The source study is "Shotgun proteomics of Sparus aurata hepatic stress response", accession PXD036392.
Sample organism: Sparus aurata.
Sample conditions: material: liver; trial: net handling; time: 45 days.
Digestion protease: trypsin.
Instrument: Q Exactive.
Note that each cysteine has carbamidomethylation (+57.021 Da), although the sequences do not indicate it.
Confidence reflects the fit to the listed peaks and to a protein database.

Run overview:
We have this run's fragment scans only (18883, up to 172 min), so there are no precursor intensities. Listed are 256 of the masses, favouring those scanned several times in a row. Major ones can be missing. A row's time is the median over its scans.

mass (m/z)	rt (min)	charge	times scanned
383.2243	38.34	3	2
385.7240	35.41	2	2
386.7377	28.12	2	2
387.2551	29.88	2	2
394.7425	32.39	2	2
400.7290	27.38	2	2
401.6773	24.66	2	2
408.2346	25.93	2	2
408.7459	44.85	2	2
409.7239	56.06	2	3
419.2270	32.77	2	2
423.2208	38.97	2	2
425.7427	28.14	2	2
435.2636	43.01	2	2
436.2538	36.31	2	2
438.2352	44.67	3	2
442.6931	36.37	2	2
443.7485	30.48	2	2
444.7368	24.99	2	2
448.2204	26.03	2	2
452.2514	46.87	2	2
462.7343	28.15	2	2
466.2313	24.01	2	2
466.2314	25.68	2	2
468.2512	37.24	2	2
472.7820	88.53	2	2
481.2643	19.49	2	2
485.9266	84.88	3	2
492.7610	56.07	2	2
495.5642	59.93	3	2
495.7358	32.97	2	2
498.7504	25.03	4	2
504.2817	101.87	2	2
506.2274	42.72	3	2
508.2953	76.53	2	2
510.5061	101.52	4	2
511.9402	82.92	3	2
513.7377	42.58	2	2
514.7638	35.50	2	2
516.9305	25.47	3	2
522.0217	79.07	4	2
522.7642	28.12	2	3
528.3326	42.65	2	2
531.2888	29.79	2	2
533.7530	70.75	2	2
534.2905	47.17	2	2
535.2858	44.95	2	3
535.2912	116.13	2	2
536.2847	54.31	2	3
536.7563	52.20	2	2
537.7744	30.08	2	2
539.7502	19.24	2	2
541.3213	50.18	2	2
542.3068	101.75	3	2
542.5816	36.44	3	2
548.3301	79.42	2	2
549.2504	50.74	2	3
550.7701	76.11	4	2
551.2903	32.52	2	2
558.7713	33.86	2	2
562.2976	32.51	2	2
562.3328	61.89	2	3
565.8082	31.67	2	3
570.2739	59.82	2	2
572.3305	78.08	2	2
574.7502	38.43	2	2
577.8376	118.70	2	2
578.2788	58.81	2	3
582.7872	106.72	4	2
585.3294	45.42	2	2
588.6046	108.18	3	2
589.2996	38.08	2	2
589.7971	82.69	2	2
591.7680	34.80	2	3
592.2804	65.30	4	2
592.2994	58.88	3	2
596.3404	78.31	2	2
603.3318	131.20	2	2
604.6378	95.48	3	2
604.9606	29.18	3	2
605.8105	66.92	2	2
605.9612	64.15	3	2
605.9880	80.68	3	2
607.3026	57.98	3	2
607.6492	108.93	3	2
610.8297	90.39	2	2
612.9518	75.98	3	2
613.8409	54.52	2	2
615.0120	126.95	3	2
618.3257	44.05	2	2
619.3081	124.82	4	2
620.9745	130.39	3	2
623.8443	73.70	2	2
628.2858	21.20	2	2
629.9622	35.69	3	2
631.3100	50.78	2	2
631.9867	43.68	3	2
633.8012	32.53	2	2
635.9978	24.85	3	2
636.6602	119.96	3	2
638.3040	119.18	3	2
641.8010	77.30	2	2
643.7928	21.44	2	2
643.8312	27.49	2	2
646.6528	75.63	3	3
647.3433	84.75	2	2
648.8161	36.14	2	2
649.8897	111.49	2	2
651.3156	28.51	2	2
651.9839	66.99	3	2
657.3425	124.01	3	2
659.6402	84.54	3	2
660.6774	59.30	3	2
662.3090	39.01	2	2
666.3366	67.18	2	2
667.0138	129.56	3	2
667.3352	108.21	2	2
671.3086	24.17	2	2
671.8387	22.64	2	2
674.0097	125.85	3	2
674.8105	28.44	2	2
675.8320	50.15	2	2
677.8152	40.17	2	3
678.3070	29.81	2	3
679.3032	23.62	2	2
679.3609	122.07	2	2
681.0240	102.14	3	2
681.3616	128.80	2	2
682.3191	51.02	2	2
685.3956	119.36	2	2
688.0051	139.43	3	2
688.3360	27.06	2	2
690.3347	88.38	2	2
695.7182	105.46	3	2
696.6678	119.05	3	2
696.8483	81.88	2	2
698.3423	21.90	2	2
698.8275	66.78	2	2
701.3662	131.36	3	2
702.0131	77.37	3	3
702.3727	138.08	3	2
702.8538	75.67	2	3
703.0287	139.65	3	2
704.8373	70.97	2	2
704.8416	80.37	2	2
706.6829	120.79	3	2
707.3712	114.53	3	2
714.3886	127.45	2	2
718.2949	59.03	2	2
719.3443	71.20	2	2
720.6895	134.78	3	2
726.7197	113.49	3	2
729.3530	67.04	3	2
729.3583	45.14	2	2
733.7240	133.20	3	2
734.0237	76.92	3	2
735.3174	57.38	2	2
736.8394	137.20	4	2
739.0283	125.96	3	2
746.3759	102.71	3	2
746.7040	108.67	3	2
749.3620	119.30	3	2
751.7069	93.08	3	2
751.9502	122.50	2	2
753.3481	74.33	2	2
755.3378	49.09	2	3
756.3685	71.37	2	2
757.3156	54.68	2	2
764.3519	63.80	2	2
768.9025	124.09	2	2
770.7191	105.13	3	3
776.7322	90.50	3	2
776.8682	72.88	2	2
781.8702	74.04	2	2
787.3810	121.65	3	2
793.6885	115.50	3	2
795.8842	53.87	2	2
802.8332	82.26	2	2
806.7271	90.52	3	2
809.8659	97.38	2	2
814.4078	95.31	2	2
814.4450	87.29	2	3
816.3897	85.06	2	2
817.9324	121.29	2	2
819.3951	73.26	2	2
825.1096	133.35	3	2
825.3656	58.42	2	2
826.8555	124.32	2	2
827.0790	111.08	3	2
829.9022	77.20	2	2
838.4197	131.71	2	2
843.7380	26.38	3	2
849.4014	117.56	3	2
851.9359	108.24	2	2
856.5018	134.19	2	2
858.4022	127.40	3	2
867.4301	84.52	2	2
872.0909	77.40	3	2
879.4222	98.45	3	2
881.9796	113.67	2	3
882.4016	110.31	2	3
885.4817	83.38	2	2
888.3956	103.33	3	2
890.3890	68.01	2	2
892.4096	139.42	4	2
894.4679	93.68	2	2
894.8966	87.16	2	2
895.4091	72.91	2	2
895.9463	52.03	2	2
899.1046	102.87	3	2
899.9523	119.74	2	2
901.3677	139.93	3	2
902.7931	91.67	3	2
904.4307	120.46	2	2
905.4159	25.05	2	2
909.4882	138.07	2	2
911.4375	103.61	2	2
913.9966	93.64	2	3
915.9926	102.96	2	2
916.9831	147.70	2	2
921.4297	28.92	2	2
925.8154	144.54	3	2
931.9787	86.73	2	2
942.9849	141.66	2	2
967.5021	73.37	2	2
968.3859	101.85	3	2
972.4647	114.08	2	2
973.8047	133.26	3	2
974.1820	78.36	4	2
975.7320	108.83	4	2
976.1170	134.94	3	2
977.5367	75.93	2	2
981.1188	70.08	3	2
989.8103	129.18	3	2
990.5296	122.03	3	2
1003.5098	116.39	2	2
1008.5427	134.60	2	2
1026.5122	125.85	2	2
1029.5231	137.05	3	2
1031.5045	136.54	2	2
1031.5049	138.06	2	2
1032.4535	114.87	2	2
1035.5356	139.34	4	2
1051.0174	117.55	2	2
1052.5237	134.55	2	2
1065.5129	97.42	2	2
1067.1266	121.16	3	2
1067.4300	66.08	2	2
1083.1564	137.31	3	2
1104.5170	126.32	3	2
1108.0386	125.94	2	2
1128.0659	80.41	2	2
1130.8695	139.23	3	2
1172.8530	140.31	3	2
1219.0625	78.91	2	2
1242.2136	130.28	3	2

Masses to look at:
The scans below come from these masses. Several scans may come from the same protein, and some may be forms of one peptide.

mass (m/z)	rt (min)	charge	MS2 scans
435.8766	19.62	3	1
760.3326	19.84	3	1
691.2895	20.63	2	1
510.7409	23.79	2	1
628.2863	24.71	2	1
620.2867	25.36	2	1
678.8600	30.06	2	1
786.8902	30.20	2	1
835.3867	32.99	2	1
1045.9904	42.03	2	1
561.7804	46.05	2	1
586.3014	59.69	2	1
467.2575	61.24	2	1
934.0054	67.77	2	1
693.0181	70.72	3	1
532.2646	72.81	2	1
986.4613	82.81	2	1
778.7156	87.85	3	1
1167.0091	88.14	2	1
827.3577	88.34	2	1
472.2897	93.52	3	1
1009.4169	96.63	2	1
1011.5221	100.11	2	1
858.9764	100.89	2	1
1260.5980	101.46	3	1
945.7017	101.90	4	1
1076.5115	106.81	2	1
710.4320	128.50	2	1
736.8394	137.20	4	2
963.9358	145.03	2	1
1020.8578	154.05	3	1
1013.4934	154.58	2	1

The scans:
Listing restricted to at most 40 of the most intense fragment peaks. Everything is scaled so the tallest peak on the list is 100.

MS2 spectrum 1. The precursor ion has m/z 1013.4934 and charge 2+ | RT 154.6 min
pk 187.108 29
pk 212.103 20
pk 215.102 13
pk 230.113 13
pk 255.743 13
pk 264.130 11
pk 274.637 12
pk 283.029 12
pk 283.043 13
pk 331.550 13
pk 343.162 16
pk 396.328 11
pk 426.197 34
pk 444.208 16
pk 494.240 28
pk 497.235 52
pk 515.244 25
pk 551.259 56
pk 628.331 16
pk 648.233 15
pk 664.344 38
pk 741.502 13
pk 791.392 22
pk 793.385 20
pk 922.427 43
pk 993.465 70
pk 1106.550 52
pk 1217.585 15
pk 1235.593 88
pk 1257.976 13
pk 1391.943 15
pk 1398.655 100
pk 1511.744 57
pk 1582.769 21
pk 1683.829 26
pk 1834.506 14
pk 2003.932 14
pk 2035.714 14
Interpretation: DVQTALYEIAEELGSMTR
Confidence: 99%
Could also be: n/a
Protein: NADPH--cytochrome P450 reductase (POR, A0A671WZZ0)
Matched peaks: 187.108 a2, 212.103 internal-QT-H2O, 215.102 b2, 230.113 internal-QT, 343.162 b3, 426.197 b4-H2O, 444.208 b4, 494.240 y4, 497.235 y9^2, 515.244 b5, 551.259 y5, 628.331 b6, 664.344 y6, 791.392 b7, 793.385 y7, 922.427 y8, 993.465 y9, 1106.550 y10, 1217.585 y11-H2O, 1235.593 y11, 1398.655 y12, 1511.744 y13, 1582.769 y14, 1683.829 y15

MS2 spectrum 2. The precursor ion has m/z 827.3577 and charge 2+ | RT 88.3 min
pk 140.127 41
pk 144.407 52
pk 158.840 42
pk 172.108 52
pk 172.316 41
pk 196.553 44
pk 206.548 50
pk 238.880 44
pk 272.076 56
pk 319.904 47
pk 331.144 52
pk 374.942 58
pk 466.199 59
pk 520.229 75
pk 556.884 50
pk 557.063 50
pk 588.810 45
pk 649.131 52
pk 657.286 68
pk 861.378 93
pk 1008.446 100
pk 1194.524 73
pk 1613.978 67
Interpretation: QAMEWFGFHGGACR
Confidence: 90%
Could also be: n/a
Protein: 4-hydroxy-2-oxoglutarate aldolase, mitochondrial (HOGA1, A0A671WT36)
Matched peaks: 172.108 a2, 331.144 b3, 520.229 y5, 657.286 y6, 861.378 y8, 1008.446 y9, 1194.524 y10

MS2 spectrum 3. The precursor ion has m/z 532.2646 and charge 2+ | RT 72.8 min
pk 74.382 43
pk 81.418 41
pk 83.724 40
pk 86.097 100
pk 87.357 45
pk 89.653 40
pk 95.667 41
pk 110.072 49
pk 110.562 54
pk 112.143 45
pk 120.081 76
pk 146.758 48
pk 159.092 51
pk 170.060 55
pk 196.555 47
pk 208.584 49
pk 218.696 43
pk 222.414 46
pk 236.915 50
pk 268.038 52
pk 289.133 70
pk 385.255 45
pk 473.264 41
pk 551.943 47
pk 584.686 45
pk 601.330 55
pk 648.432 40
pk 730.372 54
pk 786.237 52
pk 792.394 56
Interpretation: WFESEPLR
Confidence: 90%
Could also be: n/a
Protein: Pyridine nucleotide-disulfide oxidoreductase domain-containing protein 2 (pyroxd2, A0A671VYA8)
Matched peaks: 86.097 immonium L/I, 120.081 immonium F, 159.092 immonium W, 385.255 y3, 601.330 y5, 730.372 y6

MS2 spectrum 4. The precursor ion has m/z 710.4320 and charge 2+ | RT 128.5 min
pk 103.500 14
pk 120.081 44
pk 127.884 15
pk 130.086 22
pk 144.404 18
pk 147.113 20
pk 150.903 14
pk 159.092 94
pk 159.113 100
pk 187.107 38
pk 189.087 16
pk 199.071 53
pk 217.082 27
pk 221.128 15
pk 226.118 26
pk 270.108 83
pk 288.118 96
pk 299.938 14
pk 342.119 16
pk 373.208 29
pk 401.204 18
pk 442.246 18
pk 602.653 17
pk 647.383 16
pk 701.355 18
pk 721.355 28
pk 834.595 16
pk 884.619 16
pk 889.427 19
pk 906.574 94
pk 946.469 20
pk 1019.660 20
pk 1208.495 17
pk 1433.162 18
Interpretation: DTAIIPLLHSVLK
Confidence: 90%
Could also be: n/a
Protein: Cytochrome P450, family 2, subfamily Y, polypeptide 3 (LOC115575969, A0A671WT51)
Matched peaks: 130.086 y1-NH3, 147.113 y1, 159.113 internal-SV-CO, 187.107 internal-SV, 189.087 a2, 199.071 b2-H2O, 217.082 b2, 270.108 b3-H2O, 288.118 b3, 373.208 a4, 401.204 b4, 647.383 internal-PLLHSV, 906.574 y8, 1019.660 y9

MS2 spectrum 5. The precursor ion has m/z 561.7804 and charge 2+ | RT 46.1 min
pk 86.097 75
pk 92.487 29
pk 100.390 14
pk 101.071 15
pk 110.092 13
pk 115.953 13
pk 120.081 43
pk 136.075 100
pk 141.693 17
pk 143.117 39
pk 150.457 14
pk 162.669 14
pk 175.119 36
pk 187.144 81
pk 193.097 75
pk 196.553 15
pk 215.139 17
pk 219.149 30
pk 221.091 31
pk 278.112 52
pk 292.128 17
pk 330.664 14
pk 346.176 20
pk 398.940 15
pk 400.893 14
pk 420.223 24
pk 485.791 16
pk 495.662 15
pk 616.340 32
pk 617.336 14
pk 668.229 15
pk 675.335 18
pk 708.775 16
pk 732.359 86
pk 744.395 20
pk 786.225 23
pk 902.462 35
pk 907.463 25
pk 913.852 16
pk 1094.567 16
Interpretation: GYGLGISNGER
Confidence: 99%
Could also be: n/a
Protein: a variant or close relative of Cytochrome P450, family 2, subfamily Y, polypeptide 3 (LOC115575969, A0A671WT51)
Matched peaks: 86.097 immonium L/I, 136.075 immonium Y, 175.119 y1, 193.097 a2, 221.091 b2, 278.112 b3, 675.335 y6, 732.359 y7, 902.462 y9

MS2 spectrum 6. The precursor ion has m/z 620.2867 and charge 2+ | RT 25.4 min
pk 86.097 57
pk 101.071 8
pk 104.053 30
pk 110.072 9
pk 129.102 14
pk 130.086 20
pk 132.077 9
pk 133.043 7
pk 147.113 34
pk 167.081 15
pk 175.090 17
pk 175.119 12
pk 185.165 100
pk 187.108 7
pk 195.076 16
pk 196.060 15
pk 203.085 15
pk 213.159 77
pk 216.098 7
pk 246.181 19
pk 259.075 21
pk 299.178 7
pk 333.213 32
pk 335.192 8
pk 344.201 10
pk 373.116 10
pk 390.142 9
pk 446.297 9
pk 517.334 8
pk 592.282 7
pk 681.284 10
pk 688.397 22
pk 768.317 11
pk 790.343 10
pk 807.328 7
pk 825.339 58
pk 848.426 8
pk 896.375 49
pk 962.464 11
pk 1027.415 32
Interpretation: LVMAGSGCESTK
Confidence: 99%
Could also be: n/a
Protein: 4-hydroxy-2-oxoglutarate aldolase, mitochondrial (HOGA1, A0A671WT36)
Matched peaks: 86.097 immonium L/I, 104.053 immonium M, 129.102 y1-H2O, 130.086 y1-NH3, 133.043 immonium C(cam), 147.113 y1, 175.090 internal-MA-CO, 185.165 a2, 203.085 internal-MA, 213.159 b2, 216.098 internal-AGS, 335.192 y3, 344.201 b3, 681.284 y6, 768.317 y7, 807.328 y8-H2O, 825.339 y8, 896.375 y9, 1027.415 y10

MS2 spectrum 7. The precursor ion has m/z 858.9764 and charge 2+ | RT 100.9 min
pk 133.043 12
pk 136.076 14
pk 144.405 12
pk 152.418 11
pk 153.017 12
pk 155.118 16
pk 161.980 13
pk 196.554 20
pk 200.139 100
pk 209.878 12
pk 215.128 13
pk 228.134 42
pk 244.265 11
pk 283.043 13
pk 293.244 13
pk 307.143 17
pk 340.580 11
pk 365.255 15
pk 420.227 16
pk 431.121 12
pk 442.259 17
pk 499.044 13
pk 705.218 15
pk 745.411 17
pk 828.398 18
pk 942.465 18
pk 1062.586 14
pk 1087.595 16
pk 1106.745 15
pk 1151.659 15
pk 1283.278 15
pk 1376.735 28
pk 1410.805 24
Interpretation: NILGGTVFREPILCK
Confidence: 55%
Could also be: NILGGTVFREPIICK (30%)
Protein: Isocitrate dehydrogenase [NADP] (IDH2, A0A671WTN6)
Matched peaks, assuming the first: 133.043 immonium C(cam), 200.139 a2, 228.134 b2, 307.143 y2, 420.227 y3, 745.411 y13^2, 1062.586 y8, 1087.595 b10, 1376.735 y12, 1410.805 b13

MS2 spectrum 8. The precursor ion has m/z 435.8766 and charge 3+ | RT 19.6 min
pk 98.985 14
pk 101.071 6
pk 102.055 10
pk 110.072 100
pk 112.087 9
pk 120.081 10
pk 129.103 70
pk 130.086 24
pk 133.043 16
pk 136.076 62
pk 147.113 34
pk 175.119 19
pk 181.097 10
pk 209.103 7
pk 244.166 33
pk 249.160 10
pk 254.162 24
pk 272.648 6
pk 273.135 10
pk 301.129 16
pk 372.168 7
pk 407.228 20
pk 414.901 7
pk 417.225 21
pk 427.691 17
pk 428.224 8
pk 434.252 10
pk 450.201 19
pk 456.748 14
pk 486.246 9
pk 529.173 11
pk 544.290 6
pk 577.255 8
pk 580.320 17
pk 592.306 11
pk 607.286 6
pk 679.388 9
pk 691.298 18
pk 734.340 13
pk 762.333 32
Interpretation: RPYCNAHYPK
Confidence: 99%
Could also be: n/a
Protein: LIM and SH3 domain protein 1 (LASP1, A0A671W8L0)
Matched peaks: 110.072 immonium H, 112.087 immonium R-NH3, 129.103 y1-H2O, 130.086 y1-NH3, 133.043 immonium C(cam), 136.076 immonium Y, 147.113 y1, 209.103 internal-AH, 244.166 y2, 254.162 b2, 272.648 y4^2, 273.135 internal-HY-CO, 301.129 internal-HY, 372.168 internal-AHY, 407.228 y3, 417.225 b3, 450.201 b7^2, 544.290 y4, 577.255 b4, 691.298 b5, 734.340 a6, 762.333 b6

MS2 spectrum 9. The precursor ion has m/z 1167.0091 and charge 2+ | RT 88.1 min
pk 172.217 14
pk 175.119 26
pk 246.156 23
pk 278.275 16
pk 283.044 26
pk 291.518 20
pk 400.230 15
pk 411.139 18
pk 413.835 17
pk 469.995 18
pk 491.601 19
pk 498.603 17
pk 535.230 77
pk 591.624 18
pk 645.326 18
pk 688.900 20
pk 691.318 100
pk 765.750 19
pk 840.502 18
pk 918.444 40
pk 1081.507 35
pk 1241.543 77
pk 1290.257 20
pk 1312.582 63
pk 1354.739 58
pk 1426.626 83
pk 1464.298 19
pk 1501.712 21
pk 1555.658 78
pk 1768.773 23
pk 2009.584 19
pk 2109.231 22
Interpretation: VFTGCNVENACYNLGVCAER
Confidence: 99%
Could also be: n/a
Protein: Cytidine deaminase (CDA, A0A671WMM7)
Matched peaks: 175.119 y1, 535.230 y4, 691.318 y6, 918.444 y8, 1081.507 y9, 1241.543 y10, 1312.582 y11, 1426.626 y12, 1555.658 y13, 1768.773 y15

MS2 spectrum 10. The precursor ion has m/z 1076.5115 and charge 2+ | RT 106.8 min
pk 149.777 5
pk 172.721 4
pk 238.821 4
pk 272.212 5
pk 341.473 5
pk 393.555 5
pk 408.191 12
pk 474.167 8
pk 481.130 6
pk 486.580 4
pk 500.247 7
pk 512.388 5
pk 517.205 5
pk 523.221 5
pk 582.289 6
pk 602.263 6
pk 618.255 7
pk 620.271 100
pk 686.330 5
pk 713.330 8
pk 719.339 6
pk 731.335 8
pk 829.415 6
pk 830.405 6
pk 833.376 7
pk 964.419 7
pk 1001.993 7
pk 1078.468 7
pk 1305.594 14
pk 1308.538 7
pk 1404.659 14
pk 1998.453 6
Interpretation: TFGNTNLVNLNMNVPDTCK
Confidence: 99%
Could also be: n/a
Protein: Ig-like domain-containing protein (A0A671USN8)
Matched peaks: 408.191 y3, 474.167 internal-PDTC, 523.221 y4, 602.263 y5-H2O, 618.255 b6-NH3, 620.271 y5, 719.339 y6, 731.335 b7-NH3, 829.415 b8-H2O, 830.405 b8-NH3, 833.376 y7, 964.419 y8, 1078.468 y9, 1305.594 y11, 1404.659 y12

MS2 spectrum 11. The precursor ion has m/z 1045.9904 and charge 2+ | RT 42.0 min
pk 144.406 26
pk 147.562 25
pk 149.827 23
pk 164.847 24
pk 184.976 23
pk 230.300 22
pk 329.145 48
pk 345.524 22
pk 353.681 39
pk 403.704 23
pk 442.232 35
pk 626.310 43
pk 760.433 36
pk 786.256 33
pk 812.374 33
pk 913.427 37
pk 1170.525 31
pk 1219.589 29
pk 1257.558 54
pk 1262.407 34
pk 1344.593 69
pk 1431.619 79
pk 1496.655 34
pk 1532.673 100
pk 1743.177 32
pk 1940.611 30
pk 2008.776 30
Interpretation: VSTSALTSSSEQTGETGGTYK
Confidence: 90%
Could also be: n/a
Protein: Receptor-interacting serine/threonine-protein kinase 3-like (LOC115586810, A0A671YB67)
Matched peaks: 626.310 y6, 812.374 y8, 913.427 y9, 1170.525 y11, 1257.558 y12, 1344.593 y13, 1431.619 y14, 1532.673 y15

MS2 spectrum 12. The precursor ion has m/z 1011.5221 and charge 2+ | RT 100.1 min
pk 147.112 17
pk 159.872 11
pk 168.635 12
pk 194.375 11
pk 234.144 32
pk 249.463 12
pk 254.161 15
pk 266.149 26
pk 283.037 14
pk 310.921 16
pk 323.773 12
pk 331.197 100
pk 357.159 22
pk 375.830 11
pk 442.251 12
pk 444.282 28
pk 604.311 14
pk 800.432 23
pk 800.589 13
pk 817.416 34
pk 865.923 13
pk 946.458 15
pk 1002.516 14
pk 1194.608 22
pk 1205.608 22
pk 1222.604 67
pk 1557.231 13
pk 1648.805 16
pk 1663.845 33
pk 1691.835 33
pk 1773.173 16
Interpretation: RPVTFTDEIYPVCLPSK
Confidence: 99%
Could also be: n/a
Protein: Prothrombin (f2, A0A671UFW5)
Matched peaks: 147.112 y1, 234.144 y2, 254.161 b2, 331.197 y3, 357.159 internal-PVC, 444.282 y4, 604.311 y5, 800.432 y7, 817.416 b7, 946.458 b8, 1002.516 parent-H2O^2, 1194.608 a10, 1205.608 y10, 1222.604 b10, 1663.845 a14, 1691.835 b14

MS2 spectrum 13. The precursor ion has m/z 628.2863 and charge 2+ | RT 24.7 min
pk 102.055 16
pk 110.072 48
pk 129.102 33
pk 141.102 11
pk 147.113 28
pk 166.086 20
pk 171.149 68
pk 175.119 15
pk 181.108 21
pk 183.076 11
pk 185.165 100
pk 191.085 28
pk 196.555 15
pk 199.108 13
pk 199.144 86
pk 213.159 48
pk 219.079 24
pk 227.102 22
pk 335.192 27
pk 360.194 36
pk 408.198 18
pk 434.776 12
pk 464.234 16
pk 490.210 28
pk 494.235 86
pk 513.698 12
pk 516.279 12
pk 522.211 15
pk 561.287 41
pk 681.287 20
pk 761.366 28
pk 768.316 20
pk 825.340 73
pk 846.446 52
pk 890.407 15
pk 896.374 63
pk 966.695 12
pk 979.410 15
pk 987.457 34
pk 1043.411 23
Compared with scan 6, the neutral mass is about 16.00 Da heavier. Shared peaks include that scan's b2, y1, y3, y6, y7, y8 and y9. Moved by the same mass: scan 6's b3 to 360.194, y10 to 1043.411.
Interpretation: LVM(ox)AGSGCESTK
Confidence: 99%
Could also be: n/a
Protein: 4-hydroxy-2-oxoglutarate aldolase, mitochondrial (HOGA1, A0A671WT36)
Matched peaks: 102.055 immonium E, 129.102 y1-H2O, 147.113 y1, 185.165 a2, 213.159 b2, 335.192 y3, 360.194 b3, 464.234 y4, 490.210 y10-CH4SO^2, 513.698 y10-NH3^2, 522.211 y10^2, 681.287 y6, 768.316 y7, 825.340 y8, 896.374 y9, 979.410 y10-CH4SO, 1043.411 y10

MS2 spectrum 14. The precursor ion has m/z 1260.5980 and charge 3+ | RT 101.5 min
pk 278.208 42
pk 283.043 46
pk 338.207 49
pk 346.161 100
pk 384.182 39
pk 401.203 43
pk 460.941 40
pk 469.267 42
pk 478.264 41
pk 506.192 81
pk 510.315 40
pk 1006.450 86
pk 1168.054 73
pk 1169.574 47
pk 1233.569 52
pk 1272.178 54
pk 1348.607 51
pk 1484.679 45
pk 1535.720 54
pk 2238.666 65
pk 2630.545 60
Interpretation: EILGTAQSVGCTIDGRPPHDVIDDINSGKVECPTE
Confidence: 60%
Could also be: something unlisted (40%)
Protein: Large ribosomal subunit protein uL11 (RPL12, A0A671X112), if the peptide is right
Matched peaks: 338.207 b3-H2O, 346.161 y3, 506.192 y4, 1006.450 y9, 1168.054 y21^2, 1233.569 y11, 1348.607 y12

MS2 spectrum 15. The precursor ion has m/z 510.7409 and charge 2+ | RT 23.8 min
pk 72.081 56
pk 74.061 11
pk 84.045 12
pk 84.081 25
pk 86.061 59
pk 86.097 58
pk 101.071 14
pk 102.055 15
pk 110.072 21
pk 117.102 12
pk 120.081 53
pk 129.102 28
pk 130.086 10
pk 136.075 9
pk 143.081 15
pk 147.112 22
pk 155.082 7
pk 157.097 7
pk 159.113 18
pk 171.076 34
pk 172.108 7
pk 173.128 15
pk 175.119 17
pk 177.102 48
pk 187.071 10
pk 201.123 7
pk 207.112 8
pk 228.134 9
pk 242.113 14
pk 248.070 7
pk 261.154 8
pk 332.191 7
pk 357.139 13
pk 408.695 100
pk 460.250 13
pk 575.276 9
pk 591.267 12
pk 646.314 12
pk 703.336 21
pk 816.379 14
Interpretation: GFP(ox)GADGAAGGK
Confidence: 90%
Could also be: n/a
Protein: Collagen, type I, alpha 1b (COL1A1, A0A671YFV1)
Matched peaks: 84.081 immonium K-NH3, 120.081 immonium F, 129.102 y1-H2O, 130.086 y1-NH3, 147.112 y1, 177.102 a2, 242.113 internal-P(ox)GA, 261.154 y3, 332.191 y4, 357.139 internal-P(ox)GAD, 408.695 y10^2, 460.250 y6, 575.276 y7, 646.314 y8, 703.336 y9, 816.379 y10

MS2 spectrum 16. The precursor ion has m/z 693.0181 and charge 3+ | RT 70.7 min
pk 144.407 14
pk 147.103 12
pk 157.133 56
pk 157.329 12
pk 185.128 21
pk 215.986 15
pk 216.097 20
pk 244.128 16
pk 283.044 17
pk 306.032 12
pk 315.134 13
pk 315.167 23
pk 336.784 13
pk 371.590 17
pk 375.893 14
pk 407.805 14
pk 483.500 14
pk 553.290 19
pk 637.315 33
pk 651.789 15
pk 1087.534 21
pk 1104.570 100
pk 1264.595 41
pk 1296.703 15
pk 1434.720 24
Interpretation: AISQSGVAVCPWAINHNPR
Confidence: 90%
Could also be: n/a
Protein: Carboxylic ester hydrolase (CEL, A0A671YWI1)
Matched peaks: 157.133 a2, 185.128 b2, 216.097 internal-SQ, 244.128 internal-SGV, 315.167 internal-SGVA, 637.315 y5, 1087.534 y9-NH3, 1104.570 y9, 1264.595 y10

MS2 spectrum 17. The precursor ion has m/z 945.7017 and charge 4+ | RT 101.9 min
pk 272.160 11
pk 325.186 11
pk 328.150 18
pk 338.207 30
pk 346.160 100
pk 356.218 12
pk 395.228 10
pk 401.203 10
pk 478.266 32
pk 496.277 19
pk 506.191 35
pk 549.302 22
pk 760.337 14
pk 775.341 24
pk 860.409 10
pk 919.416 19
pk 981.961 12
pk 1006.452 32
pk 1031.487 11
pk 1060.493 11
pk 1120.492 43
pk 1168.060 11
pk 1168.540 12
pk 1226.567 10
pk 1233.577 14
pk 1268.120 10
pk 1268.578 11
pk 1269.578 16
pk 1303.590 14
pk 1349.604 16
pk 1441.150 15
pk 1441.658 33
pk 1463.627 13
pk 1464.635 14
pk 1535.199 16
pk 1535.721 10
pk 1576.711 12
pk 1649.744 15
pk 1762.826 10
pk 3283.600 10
Interpretation: EILGTAQSVGCTIDGRPPHDVIDDINSGKVECPTE
Confidence: 90%
Could also be: n/a
Protein: Large ribosomal subunit protein uL11 (RPL12, A0A671X112)
Matched peaks: 272.160 internal-LGT, 328.150 y3-H2O, 338.207 b3-H2O, 346.160 y3, 356.218 b3, 395.228 b4-H2O, 496.277 b5-H2O, 506.191 y4, 919.416 y8, 1006.452 y9, 1120.492 y10, 1168.060 y21^2, 1233.577 y11, 1441.150 y26^2, 1441.658 y26^2 iso1, 1463.627 y13, 1464.635 y13 iso1, 1576.711 y14

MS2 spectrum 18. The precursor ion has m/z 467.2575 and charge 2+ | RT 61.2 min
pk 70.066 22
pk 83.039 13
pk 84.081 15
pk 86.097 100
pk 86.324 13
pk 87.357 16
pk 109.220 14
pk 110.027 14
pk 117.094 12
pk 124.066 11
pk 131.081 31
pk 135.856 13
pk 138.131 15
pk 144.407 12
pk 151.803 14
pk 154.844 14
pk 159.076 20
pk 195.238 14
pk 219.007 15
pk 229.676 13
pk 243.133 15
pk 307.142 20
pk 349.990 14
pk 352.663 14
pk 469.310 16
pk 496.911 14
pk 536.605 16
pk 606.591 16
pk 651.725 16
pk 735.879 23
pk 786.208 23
Interpretation: SALLELCK
Confidence: 90%
Could also be: n/a
Protein: Annexin (ANXA1, A0A671W6F6)
Matched peaks: 84.081 immonium K-NH3, 86.097 immonium L/I, 131.081 a2, 159.076 b2, 307.142 y2

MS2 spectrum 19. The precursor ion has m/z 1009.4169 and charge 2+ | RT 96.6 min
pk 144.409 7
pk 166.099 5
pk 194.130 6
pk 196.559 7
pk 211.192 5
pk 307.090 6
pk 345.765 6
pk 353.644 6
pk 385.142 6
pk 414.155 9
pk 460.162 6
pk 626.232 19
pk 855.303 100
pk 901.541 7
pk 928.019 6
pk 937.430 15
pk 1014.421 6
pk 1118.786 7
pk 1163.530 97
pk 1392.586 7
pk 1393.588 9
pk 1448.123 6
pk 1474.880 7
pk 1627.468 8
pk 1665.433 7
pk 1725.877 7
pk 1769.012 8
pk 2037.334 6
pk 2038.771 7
Interpretation: CRN(-nh3)PDNDPEGPWCYVR
Confidence: 35%
Could also be: something unlisted (65%)
Protein: Prothrombin (f2, A0A671UFW5), if the peptide is right
Matched peaks: 414.155 b3, 626.232 b5, 855.303 b7, 937.430 y7, 1163.530 y9, 1392.586 y11, 1393.588 y11 iso1

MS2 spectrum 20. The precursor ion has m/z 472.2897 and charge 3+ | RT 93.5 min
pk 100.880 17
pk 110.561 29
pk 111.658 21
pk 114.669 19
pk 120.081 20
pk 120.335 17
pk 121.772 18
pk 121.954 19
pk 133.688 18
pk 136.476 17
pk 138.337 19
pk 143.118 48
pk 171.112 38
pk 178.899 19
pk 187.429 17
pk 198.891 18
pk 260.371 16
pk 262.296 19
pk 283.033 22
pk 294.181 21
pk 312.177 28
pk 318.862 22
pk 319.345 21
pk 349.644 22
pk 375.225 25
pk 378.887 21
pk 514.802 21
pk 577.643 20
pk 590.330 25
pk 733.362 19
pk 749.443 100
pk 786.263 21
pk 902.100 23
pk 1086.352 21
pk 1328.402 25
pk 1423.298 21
Interpretation: AVAPTILPNILHR
Confidence: 90%
Could also be: n/a
Protein: Cystathionine beta-synthase (CBS, A0A671XCW5)
Matched peaks: 143.118 a2, 171.112 b2, 312.177 y2, 375.225 y6^2, 749.443 y6

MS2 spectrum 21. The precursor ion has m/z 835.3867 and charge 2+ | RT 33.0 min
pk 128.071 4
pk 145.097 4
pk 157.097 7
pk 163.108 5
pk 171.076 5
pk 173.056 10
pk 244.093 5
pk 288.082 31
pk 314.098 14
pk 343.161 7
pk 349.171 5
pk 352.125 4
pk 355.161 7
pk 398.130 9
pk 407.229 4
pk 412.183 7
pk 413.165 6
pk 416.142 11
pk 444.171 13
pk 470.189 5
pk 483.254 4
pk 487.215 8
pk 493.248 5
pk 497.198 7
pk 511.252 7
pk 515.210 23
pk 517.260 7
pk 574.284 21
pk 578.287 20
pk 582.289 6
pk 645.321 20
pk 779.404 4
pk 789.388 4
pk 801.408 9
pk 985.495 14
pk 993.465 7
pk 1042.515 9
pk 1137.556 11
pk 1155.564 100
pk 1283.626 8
Interpretation: unknown

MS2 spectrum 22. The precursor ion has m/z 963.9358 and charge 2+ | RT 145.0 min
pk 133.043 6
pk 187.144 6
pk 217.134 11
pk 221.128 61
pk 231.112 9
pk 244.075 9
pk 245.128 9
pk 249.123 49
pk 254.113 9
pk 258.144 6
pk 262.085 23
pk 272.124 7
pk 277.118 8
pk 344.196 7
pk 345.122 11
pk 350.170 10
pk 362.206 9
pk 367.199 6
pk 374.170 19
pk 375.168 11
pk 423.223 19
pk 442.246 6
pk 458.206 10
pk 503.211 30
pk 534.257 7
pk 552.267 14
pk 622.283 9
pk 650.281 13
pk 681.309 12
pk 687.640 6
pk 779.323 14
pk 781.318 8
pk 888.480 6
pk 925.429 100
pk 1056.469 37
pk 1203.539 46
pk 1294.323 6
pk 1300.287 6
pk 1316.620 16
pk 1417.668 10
Interpretation: TFTCTLFMPFEEFEK
Confidence: 99%
Could also be: n/a
Protein: Kynurenine 3-monooxygenase (KMO, A0A671TRG2)
Matched peaks: 133.043 immonium C(cam), 217.134 internal-PF-CO, 221.128 a2, 231.112 b2-H2O, 244.075 internal-TC-H2O, 245.128 internal-PF, 249.123 b2, 258.144 y2-H2O, 262.085 internal-TC, 277.118 internal-FE, 344.196 internal-TLF-H2O, 350.170 b3, 362.206 internal-TLF, 374.170 internal-PFE, 375.168 internal-CTL, 423.223 y3, 503.211 internal-PFEE, 534.257 y4-H2O, 552.267 y4, 650.281 internal-PFEEF, 681.309 y5, 779.323 internal-PFEEFE, 925.429 y7, 1056.469 y8, 1203.539 y9, 1316.620 y10, 1417.668 y11

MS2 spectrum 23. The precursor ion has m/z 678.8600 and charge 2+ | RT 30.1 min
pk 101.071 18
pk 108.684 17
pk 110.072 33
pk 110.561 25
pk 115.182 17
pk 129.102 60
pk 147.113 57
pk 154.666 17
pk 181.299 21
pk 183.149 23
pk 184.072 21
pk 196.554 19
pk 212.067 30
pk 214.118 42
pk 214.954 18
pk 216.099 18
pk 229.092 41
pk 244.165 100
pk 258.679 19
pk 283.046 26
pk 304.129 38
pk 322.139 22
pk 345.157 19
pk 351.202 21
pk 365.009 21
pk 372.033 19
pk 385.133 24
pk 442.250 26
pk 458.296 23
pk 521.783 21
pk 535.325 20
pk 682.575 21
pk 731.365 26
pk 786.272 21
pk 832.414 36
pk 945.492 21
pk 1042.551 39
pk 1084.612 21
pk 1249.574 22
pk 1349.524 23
Interpretation: VNTPLTQSGGGTPK
Confidence: 99%
Could also be: n/a
Protein: Solute carrier family 43 member 1b (SLC43A1, A0A671UZL3)
Matched peaks: 101.071 immonium Q, 129.102 y1-H2O, 147.113 y1, 214.118 b2, 216.099 internal-GGT, 244.165 y2, 521.783 y11^2, 731.365 y8, 832.414 y9, 945.492 y10, 1042.551 y11

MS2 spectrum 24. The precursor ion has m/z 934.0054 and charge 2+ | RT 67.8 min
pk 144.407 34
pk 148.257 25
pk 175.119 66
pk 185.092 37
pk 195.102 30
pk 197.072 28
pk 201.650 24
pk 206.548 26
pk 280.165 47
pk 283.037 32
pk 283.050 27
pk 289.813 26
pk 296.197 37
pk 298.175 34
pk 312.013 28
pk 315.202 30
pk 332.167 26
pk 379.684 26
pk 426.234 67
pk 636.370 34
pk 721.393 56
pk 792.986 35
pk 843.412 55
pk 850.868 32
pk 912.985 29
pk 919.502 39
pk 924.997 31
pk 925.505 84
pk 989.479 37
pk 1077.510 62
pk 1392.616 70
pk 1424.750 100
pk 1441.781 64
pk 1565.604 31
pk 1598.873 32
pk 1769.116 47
Interpretation: SPLQPLTEAETQQLRR
Confidence: 90%
Could also be: n/a
Protein: 4-hydroxy-2-oxoglutarate aldolase, mitochondrial (HOGA1, A0A671WT36)
Matched peaks: 175.119 y1, 185.092 b2, 280.165 b3-H2O, 298.175 b3, 426.234 b4, 636.370 b6, 721.393 y12^2, 924.997 parent-H2O^2, 1424.750 y12-NH3, 1441.781 y12

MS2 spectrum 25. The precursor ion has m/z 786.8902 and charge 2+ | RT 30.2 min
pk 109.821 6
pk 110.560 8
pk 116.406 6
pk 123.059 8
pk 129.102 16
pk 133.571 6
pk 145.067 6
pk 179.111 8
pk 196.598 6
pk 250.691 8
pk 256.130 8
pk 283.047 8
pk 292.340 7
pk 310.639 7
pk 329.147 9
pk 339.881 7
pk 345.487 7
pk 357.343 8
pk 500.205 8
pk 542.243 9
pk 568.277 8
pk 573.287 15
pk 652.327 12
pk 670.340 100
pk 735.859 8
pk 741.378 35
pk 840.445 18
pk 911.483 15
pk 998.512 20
Interpretation: VSSTAESAVAPPAEEK
Confidence: 90%
Could also be: n/a
Protein: Putative zinc finger protein 66 (znf576.2, A0A671XIS4)
Matched peaks: 129.102 y1-H2O, 256.130 b3-H2O, 573.287 y5, 652.327 y6-H2O, 670.340 y6, 741.378 y7, 840.445 y8, 911.483 y9, 998.512 y10

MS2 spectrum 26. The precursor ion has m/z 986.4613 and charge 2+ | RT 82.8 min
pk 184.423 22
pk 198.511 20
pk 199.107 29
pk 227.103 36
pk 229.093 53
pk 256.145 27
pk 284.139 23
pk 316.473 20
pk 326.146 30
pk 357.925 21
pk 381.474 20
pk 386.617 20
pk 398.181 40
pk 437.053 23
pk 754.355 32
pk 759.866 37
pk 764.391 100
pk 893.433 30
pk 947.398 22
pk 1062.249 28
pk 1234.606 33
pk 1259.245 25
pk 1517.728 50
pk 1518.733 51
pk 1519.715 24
Interpretation: NNPEPWNNLEPTQQYK
Confidence: 90%
Could also be: n/a
Protein: Cytochrome c oxidase subunit NDUFA4 (A0A671YN93)
Matched peaks: 229.093 b2, 326.146 b3, 398.181 internal-PWN, 754.355 internal-PWNNLE, 764.391 y6, 893.433 y7, 1234.606 y10, 1517.728 y12, 1518.733 y12 iso1

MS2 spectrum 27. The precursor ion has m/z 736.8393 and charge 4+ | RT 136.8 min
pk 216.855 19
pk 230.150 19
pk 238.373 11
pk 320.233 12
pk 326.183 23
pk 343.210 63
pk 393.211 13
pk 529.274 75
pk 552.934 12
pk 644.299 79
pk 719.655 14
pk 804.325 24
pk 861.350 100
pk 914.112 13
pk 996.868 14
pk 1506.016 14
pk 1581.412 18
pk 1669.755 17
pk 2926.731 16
Interpretation: TKPVSYLFDMTHLSNYWGCDGEPAR
Confidence: 90%
Could also be: n/a
Protein: Alanine--glyoxylate aminotransferase (AGXT, A0A671UVS9)
Matched peaks: 230.150 b2, 326.183 y3-NH3, 343.210 y3, 529.274 y5, 644.299 y6, 804.325 y7, 861.350 y8

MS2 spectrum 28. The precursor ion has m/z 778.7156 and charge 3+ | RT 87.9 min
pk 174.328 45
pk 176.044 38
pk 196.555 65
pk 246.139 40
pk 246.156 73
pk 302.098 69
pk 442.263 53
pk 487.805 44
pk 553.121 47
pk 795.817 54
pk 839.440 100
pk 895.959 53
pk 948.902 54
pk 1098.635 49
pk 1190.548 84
Interpretation: (ac)-SGDELNPAAVPRPVEDVQGDAR
Confidence: 60%
Could also be: something unlisted (40%)
Protein: Platelet-activating factor acetylhydrolase IB subunit alpha2 (PAFAH1B2, A0A671X4V7), if the peptide is right
Matched peaks: 246.156 y2, 302.098 b3, 895.959 y17^2

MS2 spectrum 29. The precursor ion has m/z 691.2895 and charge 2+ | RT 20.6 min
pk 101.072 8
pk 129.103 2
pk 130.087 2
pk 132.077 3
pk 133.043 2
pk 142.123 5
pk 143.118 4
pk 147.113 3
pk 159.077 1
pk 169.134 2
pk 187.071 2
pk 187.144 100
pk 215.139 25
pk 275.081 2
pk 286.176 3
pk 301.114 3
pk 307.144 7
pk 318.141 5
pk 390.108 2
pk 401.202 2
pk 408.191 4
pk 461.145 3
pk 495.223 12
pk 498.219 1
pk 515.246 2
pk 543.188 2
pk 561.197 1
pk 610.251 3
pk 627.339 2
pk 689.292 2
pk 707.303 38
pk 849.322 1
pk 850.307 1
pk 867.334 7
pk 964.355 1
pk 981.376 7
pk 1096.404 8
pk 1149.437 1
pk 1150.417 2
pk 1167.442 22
Interpretation: TIADNCPDSTCK
Confidence: 99%
Could also be: n/a
Protein: Catenin alpha-1 (ctnna1, A0A671TZE5)
Matched peaks: 129.103 y1-H2O, 130.087 y1-NH3, 133.043 immonium C(cam), 147.113 y1, 159.077 internal-AD-CO, 187.071 internal-AD, 187.144 a2, 215.139 b2, 275.081 internal-NC, 286.176 b3, 301.114 internal-ADN, 307.144 y2, 390.108 internal-DNC, 401.202 b4, 408.191 y3, 461.145 internal-ADNC, 495.223 y4, 498.219 b5-NH3, 515.246 b5, 561.197 internal-PDSTC, 610.251 y5, 689.292 y6-H2O, 707.303 y6, 849.322 y7-H2O, 850.307 y7-NH3, 867.334 y7, 964.355 y8-NH3, 981.376 y8, 1096.404 y9, 1149.437 y10-H2O, 1150.417 y10-NH3, 1167.442 y10

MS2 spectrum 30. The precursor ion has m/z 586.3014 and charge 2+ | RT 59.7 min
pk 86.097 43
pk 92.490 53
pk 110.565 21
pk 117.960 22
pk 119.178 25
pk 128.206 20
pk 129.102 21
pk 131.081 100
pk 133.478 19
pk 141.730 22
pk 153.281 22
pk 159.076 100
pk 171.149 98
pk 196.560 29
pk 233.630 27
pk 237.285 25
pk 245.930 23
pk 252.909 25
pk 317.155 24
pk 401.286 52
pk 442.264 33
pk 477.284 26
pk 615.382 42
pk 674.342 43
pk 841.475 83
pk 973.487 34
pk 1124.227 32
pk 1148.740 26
Interpretation: SAGDPEVDIIR
Confidence: 90%
Could also be: n/a
Protein: Scavenger receptor class B, member 2a (scarb2a, A0A671U7Z2)
Matched peaks: 86.097 immonium L/I, 131.081 a2, 159.076 b2, 401.286 y3, 615.382 y5, 841.475 y7

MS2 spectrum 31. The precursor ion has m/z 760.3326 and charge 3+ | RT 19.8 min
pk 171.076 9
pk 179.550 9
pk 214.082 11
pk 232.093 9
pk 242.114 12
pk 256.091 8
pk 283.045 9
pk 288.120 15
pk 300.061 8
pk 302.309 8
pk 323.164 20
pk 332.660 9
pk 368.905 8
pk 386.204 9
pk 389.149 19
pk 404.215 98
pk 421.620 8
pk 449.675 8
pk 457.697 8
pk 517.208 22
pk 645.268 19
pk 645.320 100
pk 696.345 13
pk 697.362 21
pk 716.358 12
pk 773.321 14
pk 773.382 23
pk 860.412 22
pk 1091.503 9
Interpretation: GAP(ox)GAM(ox)GAQGATGESGSSGAP(ox)GAP(ox)GSK
Confidence: 35%
Could also be: something unlisted (65%)
Protein: Collagen, type I, alpha 1b (COL1A1, A0A671YFV1), if the peptide is right
Matched peaks: 171.076 internal-P(ox)G, 214.082 internal-SGS-H2O, 232.093 internal-SGS, 242.114 b3, 288.120 internal-TGE, 323.164 y7^2, 386.204 y4-H2O, 389.149 internal-P(ox)GAM(ox), 404.215 y4, 517.208 b6, 645.268 b8, 645.320 y7, 716.358 y8, 773.321 b9, 773.382 y9, 860.412 y10, 1091.503 y13

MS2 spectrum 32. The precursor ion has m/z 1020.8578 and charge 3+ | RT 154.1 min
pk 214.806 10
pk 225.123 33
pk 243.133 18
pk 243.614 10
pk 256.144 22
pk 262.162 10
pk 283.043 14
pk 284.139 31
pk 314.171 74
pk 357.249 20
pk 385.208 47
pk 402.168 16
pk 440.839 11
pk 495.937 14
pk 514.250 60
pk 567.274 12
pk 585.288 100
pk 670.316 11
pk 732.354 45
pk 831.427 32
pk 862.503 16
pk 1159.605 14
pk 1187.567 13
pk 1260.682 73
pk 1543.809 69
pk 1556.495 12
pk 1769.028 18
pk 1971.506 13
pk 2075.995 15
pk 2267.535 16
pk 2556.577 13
Interpretation: (ac)-SLAAEAFVSQLSAAEPWPETATLYQPLK
Confidence: 90%
Could also be: n/a
Protein: Metaxin-2 (MTX2, A0A671U6C0)
Matched peaks: 225.123 b2-H2O, 243.133 b2, 256.144 internal-PW-CO, 284.139 internal-PW, 314.171 b3, 357.249 y3, 385.208 b4, 514.250 b5, 567.274 b6-H2O, 585.288 b6, 732.354 b7, 831.427 b8, 862.503 y7, 1159.605 b11, 1260.682 y11, 1543.809 y13

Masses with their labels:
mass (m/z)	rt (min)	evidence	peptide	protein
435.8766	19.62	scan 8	RPYCNAHYPK	LASP1
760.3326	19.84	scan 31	GAP(ox)GAM(ox)GAQGATGESGSSGAP(ox)GAP(ox)GSK (only a guess)	COL1A1, if the peptide is right
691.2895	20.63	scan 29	TIADNCPDSTCK	ctnna1
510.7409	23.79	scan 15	GFP(ox)GADGAAGGK	COL1A1
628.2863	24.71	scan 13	LVM(ox)AGSGCESTK	HOGA1
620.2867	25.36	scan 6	LVMAGSGCESTK	HOGA1
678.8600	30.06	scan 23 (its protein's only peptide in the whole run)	VNTPLTQSGGGTPK	SLC43A1 (rests on one peptide)
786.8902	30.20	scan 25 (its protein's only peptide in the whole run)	VSSTAESAVAPPAEEK	znf576.2 (rests on one peptide)
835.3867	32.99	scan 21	not assigned	-
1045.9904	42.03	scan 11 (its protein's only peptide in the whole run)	VSTSALTSSSEQTGETGGTYK	Receptor-interacting serine/threonine-protein kinase 3-like (A0A671YB67) (rests on one peptide)
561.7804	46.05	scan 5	GYGLGISNGER	a variant or close relative of Cytochrome P450, family 2, subfamily Y, polypeptide 3 (A0A671WT51)
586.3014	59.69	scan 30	SAGDPEVDIIR	scarb2a
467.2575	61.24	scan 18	SALLELCK	ANXA1
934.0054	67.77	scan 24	SPLQPLTEAETQQLRR	HOGA1
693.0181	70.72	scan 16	AISQSGVAVCPWAINHNPR	CEL
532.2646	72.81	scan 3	WFESEPLR	pyroxd2
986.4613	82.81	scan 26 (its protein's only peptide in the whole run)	NNPEPWNNLEPTQQYK	Cytochrome c oxidase subunit NDUFA4 (A0A671YN93) (rests on one peptide)
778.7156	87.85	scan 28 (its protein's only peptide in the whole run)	(ac)-SGDELNPAAVPRPVEDVQGDAR (uncertain)	PAFAH1B2, if the peptide is right (rests on one peptide)
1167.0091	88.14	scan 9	VFTGCNVENACYNLGVCAER	CDA
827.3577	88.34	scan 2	QAMEWFGFHGGACR	HOGA1
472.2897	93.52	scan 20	AVAPTILPNILHR	CBS
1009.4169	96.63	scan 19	CRN(-nh3)PDNDPEGPWCYVR (only a guess)	Prothrombin (A0A671UFW5), if the peptide is right
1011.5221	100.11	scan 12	RPVTFTDEIYPVCLPSK	Prothrombin (A0A671UFW5)
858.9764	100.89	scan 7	NILGGTVFREPILCK (I or L uncertain)	IDH2
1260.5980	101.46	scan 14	EILGTAQSVGCTIDGRPPHDVIDDINSGKVECPTE (uncertain)	RPL12, if the peptide is right
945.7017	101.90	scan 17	EILGTAQSVGCTIDGRPPHDVIDDINSGKVECPTE	RPL12
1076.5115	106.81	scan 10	TFGNTNLVNLNMNVPDTCK	Ig-like domain-containing protein (A0A671USN8)
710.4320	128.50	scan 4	DTAIIPLLHSVLK	Cytochrome P450, family 2, subfamily Y, polypeptide 3 (A0A671WT51)
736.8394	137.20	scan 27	TKPVSYLFDMTHLSNYWGCDGEPAR	AGXT
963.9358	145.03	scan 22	TFTCTLFMPFEEFEK	KMO
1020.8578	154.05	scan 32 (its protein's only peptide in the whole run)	(ac)-SLAAEAFVSQLSAAEPWPETATLYQPLK	MTX2 (rests on one peptide)
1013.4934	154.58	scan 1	DVQTALYEIAEELGSMTR	POR

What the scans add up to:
- Scans 2, 6, 13 and 24: 3 peptides of 4-hydroxy-2-oxoglutarate aldolase, mitochondrial (HOGA1, A0A671WT36). These scans cover residues 106-117 and 291-320 of its 328 residues.
- Scans 4 and 5: 2 peptides of Cytochrome P450, family 2, subfamily Y, polypeptide 3 (LOC115575969, A0A671WT51) or of its close relatives.